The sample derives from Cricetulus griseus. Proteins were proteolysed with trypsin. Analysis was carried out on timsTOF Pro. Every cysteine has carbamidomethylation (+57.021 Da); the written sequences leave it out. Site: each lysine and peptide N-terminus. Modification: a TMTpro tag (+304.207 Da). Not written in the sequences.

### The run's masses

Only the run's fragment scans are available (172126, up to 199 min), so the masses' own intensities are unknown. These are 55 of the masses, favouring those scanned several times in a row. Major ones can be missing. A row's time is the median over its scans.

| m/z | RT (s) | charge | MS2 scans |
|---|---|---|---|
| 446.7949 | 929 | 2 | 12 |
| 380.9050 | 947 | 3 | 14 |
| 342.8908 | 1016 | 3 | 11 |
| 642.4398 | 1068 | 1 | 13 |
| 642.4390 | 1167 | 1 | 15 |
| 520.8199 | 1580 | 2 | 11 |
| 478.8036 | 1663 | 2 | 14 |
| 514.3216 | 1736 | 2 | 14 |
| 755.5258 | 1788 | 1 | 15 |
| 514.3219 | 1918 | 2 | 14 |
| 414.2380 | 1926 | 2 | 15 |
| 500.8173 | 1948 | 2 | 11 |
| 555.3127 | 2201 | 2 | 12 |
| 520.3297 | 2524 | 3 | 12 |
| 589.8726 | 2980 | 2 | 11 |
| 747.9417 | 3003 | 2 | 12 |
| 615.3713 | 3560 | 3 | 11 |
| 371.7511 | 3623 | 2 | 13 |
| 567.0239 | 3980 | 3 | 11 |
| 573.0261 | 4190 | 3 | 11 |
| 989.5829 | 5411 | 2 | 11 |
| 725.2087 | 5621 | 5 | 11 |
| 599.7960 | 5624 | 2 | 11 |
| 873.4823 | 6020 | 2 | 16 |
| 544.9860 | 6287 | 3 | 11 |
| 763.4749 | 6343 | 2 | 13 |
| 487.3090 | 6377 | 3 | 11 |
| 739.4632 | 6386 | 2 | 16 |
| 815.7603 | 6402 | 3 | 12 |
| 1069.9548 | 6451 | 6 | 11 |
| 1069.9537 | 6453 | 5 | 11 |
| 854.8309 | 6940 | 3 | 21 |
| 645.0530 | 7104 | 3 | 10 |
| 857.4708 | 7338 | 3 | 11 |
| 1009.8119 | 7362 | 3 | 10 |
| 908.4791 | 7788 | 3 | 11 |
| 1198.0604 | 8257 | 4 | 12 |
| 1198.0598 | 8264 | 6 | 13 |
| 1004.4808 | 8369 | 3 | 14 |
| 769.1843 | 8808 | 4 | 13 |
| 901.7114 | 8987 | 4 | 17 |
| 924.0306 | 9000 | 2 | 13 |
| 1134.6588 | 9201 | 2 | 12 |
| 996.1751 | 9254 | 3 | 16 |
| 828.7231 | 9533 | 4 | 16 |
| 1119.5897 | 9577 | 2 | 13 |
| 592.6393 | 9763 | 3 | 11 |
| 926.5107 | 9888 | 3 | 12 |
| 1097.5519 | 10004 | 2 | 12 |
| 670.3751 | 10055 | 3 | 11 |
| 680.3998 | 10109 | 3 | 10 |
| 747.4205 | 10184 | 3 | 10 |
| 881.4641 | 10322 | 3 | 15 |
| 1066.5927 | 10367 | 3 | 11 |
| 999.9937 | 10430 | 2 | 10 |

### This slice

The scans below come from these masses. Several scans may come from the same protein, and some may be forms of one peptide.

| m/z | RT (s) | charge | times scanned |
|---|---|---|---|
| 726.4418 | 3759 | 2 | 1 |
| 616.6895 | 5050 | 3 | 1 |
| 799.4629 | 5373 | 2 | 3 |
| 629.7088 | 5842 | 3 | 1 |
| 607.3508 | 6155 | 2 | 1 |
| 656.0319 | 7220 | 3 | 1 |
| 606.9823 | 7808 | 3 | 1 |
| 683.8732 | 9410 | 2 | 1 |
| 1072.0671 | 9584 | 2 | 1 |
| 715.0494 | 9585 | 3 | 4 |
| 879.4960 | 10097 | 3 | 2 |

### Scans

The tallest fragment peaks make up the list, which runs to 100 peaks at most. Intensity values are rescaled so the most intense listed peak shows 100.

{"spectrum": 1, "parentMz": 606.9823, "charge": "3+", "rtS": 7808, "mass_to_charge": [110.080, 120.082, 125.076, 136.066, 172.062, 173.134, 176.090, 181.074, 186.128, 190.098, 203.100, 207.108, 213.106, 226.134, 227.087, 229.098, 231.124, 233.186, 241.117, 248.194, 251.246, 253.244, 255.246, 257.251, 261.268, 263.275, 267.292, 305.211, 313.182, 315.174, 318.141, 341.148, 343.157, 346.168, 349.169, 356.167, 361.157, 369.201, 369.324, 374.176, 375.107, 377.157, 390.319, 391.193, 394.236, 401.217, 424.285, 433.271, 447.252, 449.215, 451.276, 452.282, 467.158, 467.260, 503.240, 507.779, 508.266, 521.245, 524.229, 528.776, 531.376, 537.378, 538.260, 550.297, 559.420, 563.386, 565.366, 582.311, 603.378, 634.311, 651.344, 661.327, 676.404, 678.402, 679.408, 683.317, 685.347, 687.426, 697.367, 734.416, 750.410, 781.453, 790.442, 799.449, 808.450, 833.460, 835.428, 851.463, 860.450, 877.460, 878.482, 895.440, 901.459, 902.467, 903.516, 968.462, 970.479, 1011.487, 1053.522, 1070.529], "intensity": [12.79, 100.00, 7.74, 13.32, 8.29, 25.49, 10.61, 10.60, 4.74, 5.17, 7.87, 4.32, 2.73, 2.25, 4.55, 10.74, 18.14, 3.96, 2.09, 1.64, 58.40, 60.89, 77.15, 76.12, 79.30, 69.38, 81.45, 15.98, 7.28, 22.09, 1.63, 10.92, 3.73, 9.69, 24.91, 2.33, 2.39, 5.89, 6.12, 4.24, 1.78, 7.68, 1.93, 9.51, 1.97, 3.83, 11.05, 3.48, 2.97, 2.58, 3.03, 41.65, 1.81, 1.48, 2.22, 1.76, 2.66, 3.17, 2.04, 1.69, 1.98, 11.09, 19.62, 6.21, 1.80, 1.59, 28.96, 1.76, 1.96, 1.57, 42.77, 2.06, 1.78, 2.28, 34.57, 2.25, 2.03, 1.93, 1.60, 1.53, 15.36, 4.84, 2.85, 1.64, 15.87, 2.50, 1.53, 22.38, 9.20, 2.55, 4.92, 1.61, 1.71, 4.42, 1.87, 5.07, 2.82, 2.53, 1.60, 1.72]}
Candidate: FINECTVLFSER
Posterior probability: 0.99
From: E3 UFM1-protein ligase 1 (Ufl1, A0A8C2LM00)
What each peak is: 391.19 is y3 | 538.26 is y4 | 651.34 is y5 | 750.41 is y6 | 851.46 is y7 | 1011.49 is y8 | 452.28 is b1 | 565.37 is b2 | 679.41 is b3 | 808.45 is b4 | 790.44 is b4-H2O | 424.29 is a1 | 120.08 is imm. F | 305.21 is tag ion

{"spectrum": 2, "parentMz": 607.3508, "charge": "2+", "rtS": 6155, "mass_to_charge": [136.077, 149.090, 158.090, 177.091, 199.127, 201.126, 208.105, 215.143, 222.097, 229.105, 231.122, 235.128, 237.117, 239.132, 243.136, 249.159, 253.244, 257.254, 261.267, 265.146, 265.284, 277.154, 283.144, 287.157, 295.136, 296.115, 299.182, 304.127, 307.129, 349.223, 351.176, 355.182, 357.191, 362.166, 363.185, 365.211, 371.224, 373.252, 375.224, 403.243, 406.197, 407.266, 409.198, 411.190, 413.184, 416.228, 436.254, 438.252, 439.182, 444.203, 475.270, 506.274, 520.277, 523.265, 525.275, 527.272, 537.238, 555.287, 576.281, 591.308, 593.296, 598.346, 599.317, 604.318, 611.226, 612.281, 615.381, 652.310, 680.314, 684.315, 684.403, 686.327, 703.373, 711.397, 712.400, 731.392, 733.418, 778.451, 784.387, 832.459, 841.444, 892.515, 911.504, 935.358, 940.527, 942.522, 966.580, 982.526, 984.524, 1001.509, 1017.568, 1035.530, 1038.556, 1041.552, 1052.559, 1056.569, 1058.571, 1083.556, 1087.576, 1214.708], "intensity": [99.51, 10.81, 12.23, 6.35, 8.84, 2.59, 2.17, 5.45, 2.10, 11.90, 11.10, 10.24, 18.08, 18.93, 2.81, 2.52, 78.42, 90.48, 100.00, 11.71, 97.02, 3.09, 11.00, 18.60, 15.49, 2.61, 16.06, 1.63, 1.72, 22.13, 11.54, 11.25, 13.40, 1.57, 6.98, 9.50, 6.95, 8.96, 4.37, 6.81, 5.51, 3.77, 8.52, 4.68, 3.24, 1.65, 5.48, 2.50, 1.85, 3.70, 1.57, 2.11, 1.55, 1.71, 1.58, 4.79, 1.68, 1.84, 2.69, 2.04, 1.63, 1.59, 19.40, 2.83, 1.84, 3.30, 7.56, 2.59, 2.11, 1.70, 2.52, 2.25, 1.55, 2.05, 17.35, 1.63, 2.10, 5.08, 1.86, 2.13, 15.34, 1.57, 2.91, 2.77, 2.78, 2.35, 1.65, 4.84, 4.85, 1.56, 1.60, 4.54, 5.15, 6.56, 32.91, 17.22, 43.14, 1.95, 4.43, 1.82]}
Candidate: MYLEVVR
Posterior probability: 0.95
From: E3 UFM1-protein ligase 1 (Ufl1, A0A8C2LM00)
What each peak is: 373.25 is y3 | 615.38 is y5 | 778.45 is y6 | 436.25 is b1 | 599.32 is b2 | 712.40 is b3 | 841.44 is b4 | 158.09 is y1-NH3 | 243.14 is y4-NH3++ | 684.40 is a3 | 598.35 is precursor-H2O++ | 136.08 is imm. Y

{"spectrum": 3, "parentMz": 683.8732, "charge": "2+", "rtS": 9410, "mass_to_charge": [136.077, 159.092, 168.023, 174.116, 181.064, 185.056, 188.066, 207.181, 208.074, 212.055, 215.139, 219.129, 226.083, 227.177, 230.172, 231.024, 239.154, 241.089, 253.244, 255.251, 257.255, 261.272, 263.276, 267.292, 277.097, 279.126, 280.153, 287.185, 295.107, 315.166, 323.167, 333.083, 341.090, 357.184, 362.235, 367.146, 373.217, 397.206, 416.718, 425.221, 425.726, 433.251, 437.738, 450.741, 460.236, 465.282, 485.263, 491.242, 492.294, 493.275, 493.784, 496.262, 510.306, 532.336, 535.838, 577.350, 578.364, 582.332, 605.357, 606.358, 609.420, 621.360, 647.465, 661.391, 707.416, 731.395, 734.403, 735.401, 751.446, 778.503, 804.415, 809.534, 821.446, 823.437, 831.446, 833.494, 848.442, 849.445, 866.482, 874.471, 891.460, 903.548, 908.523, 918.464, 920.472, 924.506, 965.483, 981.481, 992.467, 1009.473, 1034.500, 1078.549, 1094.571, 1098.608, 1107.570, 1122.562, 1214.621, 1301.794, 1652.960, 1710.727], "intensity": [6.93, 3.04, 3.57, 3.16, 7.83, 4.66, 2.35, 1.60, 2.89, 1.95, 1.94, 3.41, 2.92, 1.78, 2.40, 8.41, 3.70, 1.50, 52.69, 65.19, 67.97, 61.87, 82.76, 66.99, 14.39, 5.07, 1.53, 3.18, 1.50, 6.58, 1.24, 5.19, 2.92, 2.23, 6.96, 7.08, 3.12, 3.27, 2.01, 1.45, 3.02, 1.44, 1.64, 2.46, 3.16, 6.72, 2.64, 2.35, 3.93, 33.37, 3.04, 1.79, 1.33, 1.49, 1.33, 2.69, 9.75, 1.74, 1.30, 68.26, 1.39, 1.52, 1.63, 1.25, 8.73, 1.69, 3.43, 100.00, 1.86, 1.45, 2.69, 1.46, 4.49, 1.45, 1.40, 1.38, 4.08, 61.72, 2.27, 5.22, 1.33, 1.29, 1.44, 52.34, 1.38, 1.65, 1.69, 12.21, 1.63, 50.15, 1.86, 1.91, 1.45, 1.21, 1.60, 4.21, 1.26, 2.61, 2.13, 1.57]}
Candidate: GMLENCLLL
Posterior probability: 0.99
From: Succinate dehydrogenase assembly factor 2, mitochondrial (Sdhaf2, A0A8C2MKQ9)
What each peak is: 874.47 is y7 | 362.24 is b1 | 493.28 is b2 | 606.36 is b3 | 735.40 is b4 | 849.45 is b5 | 1009.47 is b6 | 1122.56 is b7 | 227.18 is y2-H2O | 465.28 is a2 | 578.36 is a3 | 821.45 is a5 | 981.48 is a6

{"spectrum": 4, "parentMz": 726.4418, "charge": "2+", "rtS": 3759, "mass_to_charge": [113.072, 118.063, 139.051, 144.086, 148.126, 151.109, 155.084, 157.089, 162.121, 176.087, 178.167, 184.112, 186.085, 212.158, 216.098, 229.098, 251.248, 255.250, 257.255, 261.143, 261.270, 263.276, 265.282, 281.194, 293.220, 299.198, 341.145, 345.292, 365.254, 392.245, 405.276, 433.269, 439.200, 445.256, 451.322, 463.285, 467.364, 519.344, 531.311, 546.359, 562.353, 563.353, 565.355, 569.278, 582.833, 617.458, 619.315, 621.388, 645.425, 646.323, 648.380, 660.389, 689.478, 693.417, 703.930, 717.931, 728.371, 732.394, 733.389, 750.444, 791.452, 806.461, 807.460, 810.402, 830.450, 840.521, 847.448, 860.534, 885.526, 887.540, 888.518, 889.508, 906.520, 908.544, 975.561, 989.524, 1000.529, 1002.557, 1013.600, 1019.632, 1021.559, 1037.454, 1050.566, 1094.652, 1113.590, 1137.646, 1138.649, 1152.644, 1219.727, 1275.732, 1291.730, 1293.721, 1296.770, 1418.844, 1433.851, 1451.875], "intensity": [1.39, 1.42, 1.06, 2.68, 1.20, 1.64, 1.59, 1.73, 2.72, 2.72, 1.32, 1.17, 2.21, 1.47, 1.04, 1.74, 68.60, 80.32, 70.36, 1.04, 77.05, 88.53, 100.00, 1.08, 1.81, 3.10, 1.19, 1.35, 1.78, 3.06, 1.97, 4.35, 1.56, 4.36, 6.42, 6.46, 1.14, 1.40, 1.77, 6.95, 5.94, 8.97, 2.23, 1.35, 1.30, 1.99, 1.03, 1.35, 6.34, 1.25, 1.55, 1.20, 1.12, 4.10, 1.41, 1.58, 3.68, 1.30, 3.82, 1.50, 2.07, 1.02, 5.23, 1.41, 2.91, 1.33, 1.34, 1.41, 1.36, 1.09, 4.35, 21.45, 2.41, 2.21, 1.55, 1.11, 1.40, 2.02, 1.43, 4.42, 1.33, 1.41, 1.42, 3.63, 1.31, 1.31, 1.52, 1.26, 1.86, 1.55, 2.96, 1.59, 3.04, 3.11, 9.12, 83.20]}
Candidate: QLVNQNK
Posterior probability: 0.90
From: E3 UFM1-protein ligase 1 (Ufl1, A0A8C2LM00)
What each peak is: 451.32 is y1 | 565.36 is y2 | 693.42 is y3 | 807.46 is y4 | 906.52 is y5 | 1019.63 is y6 | 433.27 is b1 | 546.36 is b2 | 645.43 is b3 | 887.54 is b5 | 889.51 is y5-NH3 | 445.26 is y5-NH3++ | 405.28 is a1 | 717.93 is precursor-NH3++ | 1451.88 is precursor

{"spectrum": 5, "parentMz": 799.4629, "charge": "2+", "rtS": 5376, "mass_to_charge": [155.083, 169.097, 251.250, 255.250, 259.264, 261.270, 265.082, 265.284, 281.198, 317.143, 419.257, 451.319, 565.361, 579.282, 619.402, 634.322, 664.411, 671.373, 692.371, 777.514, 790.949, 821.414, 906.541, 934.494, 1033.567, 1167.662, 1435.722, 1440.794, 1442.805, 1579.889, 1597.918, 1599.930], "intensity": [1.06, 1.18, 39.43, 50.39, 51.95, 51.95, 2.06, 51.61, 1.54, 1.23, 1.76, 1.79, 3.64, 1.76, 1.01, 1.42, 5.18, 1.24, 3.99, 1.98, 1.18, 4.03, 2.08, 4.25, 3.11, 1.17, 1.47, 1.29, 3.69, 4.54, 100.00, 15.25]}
Candidate: NCIEIVNK
Posterior probability: 0.90
From: E3 UFM1-protein ligase 1 (Ufl1, A0A8C2LM00)
What each peak is: 451.32 is y1 | 565.36 is y2 | 777.51 is y4 | 419.26 is b1 | 579.28 is b2 | 692.37 is b3 | 821.41 is b4 | 934.49 is b5 | 1033.57 is b6 | 790.95 is precursor-NH3++ | 1597.92 is precursor

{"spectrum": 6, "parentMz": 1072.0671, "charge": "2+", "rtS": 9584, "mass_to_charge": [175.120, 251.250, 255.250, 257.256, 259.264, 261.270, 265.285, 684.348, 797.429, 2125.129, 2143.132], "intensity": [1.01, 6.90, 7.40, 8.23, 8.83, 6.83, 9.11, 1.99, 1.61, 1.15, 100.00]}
Candidate: TYDLPGDFLTQALTQR
Posterior probability: 0.60
From: E3 UFM1-protein ligase 1 (Ufl1, A0A8C2LM00), if the peptide is right
What each peak is: 175.12 is y1 | 684.35 is b3 | 797.43 is b4 | 2143.13 is precursor

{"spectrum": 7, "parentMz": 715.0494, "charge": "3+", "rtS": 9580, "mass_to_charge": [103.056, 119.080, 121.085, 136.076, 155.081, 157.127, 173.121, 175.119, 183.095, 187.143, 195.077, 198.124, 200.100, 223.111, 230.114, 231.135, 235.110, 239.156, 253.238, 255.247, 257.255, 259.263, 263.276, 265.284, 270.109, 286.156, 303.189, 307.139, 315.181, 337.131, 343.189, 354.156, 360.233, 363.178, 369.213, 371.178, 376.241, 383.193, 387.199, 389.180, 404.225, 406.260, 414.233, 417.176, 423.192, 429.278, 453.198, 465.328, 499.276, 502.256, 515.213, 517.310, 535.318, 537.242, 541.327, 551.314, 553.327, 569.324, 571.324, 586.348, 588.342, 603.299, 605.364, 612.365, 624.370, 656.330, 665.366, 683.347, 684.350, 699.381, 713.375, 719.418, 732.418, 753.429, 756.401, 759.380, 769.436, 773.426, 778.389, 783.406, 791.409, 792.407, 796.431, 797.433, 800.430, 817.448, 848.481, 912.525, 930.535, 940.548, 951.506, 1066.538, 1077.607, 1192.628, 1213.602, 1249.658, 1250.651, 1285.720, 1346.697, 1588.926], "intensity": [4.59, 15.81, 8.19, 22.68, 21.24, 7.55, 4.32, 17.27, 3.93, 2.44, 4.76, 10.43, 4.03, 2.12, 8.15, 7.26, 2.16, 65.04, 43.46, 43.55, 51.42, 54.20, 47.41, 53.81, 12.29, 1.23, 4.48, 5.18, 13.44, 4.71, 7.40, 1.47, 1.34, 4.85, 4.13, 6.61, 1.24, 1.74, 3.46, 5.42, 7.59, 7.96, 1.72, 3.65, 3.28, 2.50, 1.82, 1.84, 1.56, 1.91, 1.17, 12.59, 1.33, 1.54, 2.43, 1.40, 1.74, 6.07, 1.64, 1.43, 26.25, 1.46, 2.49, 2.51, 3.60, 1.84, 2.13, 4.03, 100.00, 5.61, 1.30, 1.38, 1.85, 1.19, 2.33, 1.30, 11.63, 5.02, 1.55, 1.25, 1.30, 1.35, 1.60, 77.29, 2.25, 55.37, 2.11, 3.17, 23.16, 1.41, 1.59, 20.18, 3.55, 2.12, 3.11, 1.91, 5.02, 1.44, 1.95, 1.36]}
Candidate: TYDLPGDFLTQALTQR
Posterior probability: 0.99
From: E3 UFM1-protein ligase 1 (Ufl1, A0A8C2LM00)
What each peak is: 175.12 is y1 | 404.23 is y3 | 517.31 is y4 | 588.34 is y5 | 817.45 is y7 | 930.54 is y8 | 1077.61 is y9 | 1192.63 is y10 | 1249.66 is y11 | 1346.70 is y12 | 406.26 is b1 | 569.32 is b2 | 684.35 is b3 | 797.43 is b4 | 951.51 is b6 | 1066.54 is b7 | 1213.60 is b8 | 387.20 is y3-NH3 | 571.32 is y5-NH3 | 699.38 is y6-NH3 | 800.43 is y7-NH3 | 912.53 is y8-H2O | 551.31 is b2-H2O | 541.33 is a2 | 769.44 is a4 | 270.11 is internal-PGD | 383.19 is internal-DLPG | 414.23 is internal-LTQA | 417.18 is internal-PGDF | 136.08 is imm. Y

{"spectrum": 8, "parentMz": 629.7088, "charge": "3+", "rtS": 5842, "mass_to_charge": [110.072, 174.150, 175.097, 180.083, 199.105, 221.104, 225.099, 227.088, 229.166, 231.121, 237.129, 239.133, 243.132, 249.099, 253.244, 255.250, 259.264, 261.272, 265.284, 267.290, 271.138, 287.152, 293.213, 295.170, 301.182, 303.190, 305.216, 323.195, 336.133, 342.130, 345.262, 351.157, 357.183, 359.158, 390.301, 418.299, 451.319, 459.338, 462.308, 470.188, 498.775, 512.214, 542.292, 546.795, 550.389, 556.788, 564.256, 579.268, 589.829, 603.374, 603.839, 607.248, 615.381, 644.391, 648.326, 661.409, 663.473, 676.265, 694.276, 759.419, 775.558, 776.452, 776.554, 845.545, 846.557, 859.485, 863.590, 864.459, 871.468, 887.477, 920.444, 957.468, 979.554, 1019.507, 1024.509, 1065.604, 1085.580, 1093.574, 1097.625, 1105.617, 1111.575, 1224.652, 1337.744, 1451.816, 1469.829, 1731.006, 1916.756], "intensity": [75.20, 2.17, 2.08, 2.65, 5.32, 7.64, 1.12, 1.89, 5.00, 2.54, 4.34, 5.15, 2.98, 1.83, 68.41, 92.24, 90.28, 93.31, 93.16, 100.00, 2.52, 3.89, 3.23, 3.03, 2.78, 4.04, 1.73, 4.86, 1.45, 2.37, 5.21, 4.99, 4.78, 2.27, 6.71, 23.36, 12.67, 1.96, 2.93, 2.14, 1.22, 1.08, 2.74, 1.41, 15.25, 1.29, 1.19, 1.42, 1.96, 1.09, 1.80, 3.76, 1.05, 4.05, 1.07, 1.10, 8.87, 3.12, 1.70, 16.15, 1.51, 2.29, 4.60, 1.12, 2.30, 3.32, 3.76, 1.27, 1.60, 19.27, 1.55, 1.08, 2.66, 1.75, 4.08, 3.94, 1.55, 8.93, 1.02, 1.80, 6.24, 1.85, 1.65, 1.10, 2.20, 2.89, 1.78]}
Candidate: IPEDQHSLLVK
Posterior probability: 0.99
From: E3 UFM1-protein ligase 1 (Ufl1, A0A8C2LM00)
What each peak is: 451.32 is y1 | 550.39 is y2 | 663.47 is y3 | 776.55 is y4 | 863.59 is y5 | 1469.83 is y10 | 418.30 is b1 | 644.39 is b3 | 759.42 is b4 | 887.48 is b5 | 1111.58 is b7 | 1224.65 is b8 | 1337.74 is b9 | 846.56 is y5-NH3 | 1451.82 is y10-H2O | 1093.57 is b7-H2O | 390.30 is a1 | 859.49 is a5 | 342.13 is internal-PED | 470.19 is internal-PEDQ | 607.25 is internal-PEDQH | 694.28 is internal-PEDQHS | 110.07 is imm. H | 305.22 is tag ion

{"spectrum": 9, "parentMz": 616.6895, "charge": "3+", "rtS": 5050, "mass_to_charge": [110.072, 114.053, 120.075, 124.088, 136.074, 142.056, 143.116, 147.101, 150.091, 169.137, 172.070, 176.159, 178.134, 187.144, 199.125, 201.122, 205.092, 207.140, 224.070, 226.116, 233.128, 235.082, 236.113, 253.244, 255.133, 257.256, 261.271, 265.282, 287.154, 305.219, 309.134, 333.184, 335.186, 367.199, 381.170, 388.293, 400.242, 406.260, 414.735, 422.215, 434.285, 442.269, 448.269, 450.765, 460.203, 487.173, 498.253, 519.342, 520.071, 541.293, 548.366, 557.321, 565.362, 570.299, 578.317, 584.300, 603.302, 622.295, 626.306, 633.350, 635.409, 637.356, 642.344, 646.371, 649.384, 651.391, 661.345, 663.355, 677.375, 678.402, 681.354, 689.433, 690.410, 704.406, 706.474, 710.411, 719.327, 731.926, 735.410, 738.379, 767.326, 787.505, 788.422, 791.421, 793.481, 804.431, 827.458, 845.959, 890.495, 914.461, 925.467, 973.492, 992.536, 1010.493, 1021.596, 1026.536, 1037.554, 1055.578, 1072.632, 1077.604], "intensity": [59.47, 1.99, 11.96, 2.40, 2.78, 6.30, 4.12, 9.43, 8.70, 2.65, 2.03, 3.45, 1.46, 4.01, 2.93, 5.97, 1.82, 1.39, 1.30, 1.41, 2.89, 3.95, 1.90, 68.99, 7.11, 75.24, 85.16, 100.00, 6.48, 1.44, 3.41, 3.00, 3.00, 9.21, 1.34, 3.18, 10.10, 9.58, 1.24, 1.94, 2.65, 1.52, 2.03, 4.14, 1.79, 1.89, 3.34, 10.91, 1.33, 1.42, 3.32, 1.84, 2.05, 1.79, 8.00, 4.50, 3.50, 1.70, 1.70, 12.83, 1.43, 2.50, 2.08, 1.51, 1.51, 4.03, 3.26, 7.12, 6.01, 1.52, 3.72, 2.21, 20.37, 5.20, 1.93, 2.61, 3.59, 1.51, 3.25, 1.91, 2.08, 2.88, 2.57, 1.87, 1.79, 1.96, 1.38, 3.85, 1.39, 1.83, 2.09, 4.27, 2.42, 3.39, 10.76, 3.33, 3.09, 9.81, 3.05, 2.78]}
Candidate: TINGHIDLDNK
Posterior probability: 0.90
From: E3 UFM1-protein ligase 1 (Ufl1, A0A8C2LM00)
What each peak is: 565.36 is y2 | 793.48 is y4 | 1021.60 is y6 | 406.26 is b1 | 519.34 is b2 | 690.41 is b4 | 827.46 is b5 | 1055.58 is b7 | 642.34 is b9++ | 434.29 is y1-NH3 | 663.36 is y3-NH3 | 890.50 is y5-H2O | 1037.55 is b7-H2O | 633.35 is b9-H2O++ | 422.22 is internal-INGH | 110.07 is imm. H

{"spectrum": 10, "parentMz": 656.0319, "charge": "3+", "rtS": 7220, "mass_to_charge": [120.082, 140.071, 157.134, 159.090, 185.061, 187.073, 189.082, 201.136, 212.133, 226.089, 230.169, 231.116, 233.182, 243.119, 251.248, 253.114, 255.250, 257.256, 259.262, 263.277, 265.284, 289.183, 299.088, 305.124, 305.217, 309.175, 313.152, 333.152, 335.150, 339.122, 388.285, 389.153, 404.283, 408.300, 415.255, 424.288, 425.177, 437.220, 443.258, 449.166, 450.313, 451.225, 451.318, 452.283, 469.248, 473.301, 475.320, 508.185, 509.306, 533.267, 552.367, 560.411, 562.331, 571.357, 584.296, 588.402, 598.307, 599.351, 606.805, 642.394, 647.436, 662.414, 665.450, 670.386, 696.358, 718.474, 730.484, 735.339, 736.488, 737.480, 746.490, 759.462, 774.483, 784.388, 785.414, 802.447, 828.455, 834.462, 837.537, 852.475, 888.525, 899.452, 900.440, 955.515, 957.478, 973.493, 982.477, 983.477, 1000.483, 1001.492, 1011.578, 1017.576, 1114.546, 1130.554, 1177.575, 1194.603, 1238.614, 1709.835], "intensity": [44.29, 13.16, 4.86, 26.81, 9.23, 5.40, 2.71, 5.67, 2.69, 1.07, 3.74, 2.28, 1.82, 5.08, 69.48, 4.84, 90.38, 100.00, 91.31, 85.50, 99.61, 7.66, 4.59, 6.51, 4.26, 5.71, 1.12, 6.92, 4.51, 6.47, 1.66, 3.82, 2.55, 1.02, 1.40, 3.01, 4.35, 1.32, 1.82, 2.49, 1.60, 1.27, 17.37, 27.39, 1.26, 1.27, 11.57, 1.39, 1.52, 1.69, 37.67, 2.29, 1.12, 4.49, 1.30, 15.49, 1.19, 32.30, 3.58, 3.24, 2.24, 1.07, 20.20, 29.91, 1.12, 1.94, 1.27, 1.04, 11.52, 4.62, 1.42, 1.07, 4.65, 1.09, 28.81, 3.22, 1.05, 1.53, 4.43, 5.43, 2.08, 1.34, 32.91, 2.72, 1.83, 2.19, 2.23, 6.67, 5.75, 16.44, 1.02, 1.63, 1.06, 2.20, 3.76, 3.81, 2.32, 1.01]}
Candidate: FFADDTQTALTK
Posterior probability: 0.99
From: E3 UFM1-protein ligase 1 (Ufl1, A0A8C2LM00)
What each peak is: 451.32 is y1 | 552.37 is y2 | 665.45 is y3 | 736.49 is y4 | 837.54 is y5 | 452.28 is b1 | 599.35 is b2 | 670.39 is b3 | 785.41 is b4 | 900.44 is b5 | 1001.49 is b6 | 647.44 is y3-H2O | 718.47 is y4-H2O | 983.48 is b6-H2O | 424.29 is a1 | 571.36 is a2 | 642.39 is a3 | 973.49 is a6 | 449.17 is internal-FADD | 120.08 is imm. F
Probable co-eluting peptide: VALWNEVDGQTK (3+, m/z 656.70): 475.32 is b2 | 588.40 is b3 | 774.48 is b4 | 852.48 is y5 | 888.53 is b5

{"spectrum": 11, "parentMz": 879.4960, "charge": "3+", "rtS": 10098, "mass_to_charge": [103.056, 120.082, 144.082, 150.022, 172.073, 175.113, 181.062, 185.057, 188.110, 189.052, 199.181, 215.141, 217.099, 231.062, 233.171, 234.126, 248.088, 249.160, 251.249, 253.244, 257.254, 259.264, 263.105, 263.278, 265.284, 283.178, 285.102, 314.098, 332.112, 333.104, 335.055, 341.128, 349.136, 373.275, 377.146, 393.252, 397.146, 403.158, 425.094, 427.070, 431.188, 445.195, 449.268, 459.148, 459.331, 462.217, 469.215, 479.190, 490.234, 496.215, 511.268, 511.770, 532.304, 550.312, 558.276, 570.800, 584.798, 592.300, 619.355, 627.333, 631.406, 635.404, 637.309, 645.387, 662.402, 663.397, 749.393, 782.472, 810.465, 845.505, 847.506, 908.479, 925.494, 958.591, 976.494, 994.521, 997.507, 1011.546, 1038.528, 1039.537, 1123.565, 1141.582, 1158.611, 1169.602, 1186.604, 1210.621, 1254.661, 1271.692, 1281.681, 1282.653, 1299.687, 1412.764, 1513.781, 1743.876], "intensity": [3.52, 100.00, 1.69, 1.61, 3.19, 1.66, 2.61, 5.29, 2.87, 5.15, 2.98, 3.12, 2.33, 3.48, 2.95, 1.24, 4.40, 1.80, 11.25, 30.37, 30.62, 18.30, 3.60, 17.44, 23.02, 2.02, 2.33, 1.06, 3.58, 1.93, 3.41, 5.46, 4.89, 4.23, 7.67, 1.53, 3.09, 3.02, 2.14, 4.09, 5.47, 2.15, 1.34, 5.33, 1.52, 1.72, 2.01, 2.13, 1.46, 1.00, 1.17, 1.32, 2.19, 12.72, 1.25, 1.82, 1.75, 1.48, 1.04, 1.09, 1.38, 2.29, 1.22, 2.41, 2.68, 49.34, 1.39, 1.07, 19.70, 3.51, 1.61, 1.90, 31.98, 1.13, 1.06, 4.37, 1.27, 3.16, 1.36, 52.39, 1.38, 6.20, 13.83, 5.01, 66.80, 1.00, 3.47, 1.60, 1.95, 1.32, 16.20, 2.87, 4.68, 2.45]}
Candidate: VNIVDLQQVINVDLTHIENR
Posterior probability: 0.90
From: E3 UFM1-protein ligase 1 (Ufl1, A0A8C2LM00)
What each peak is: 997.51 is y8 | 1210.62 is y10 | 631.41 is b3 | 845.51 is b5 | 958.59 is b6

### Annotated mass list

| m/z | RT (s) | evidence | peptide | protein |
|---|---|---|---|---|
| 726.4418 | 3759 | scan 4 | QLVNQNK | Ufl1 |
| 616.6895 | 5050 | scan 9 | TINGHIDLDNK | Ufl1 |
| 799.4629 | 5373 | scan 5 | NCIEIVNK | Ufl1 |
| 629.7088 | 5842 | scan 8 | IPEDQHSLLVK | Ufl1 |
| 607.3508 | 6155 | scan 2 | MYLEVVR | Ufl1 |
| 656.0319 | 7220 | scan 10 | FFADDTQTALTK | Ufl1 |
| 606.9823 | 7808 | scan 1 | FINECTVLFSER | Ufl1 |
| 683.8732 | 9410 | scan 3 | GMLENCLLL | Sdhaf2 |
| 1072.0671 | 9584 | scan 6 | TYDLPGDFLTQALTQR (uncertain) | Ufl1, if the peptide is right |
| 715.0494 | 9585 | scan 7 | TYDLPGDFLTQALTQR | Ufl1 |
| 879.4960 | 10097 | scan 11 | VNIVDLQQVINVDLTHIENR | Ufl1 |

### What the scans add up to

- Scans 1, 2, 4, 5, 7, 8, 9, 10 and 11: 9 peptides of E3 UFM1-protein ligase 1 (Ufl1, A0A8C2LM00). These scans cover residues 31-38, 77-96, 145-160, 164-174, 368-379, 512-518, 559-570, 719-729 and 737-743 of its 793 residues. Scan 6 may belong here too.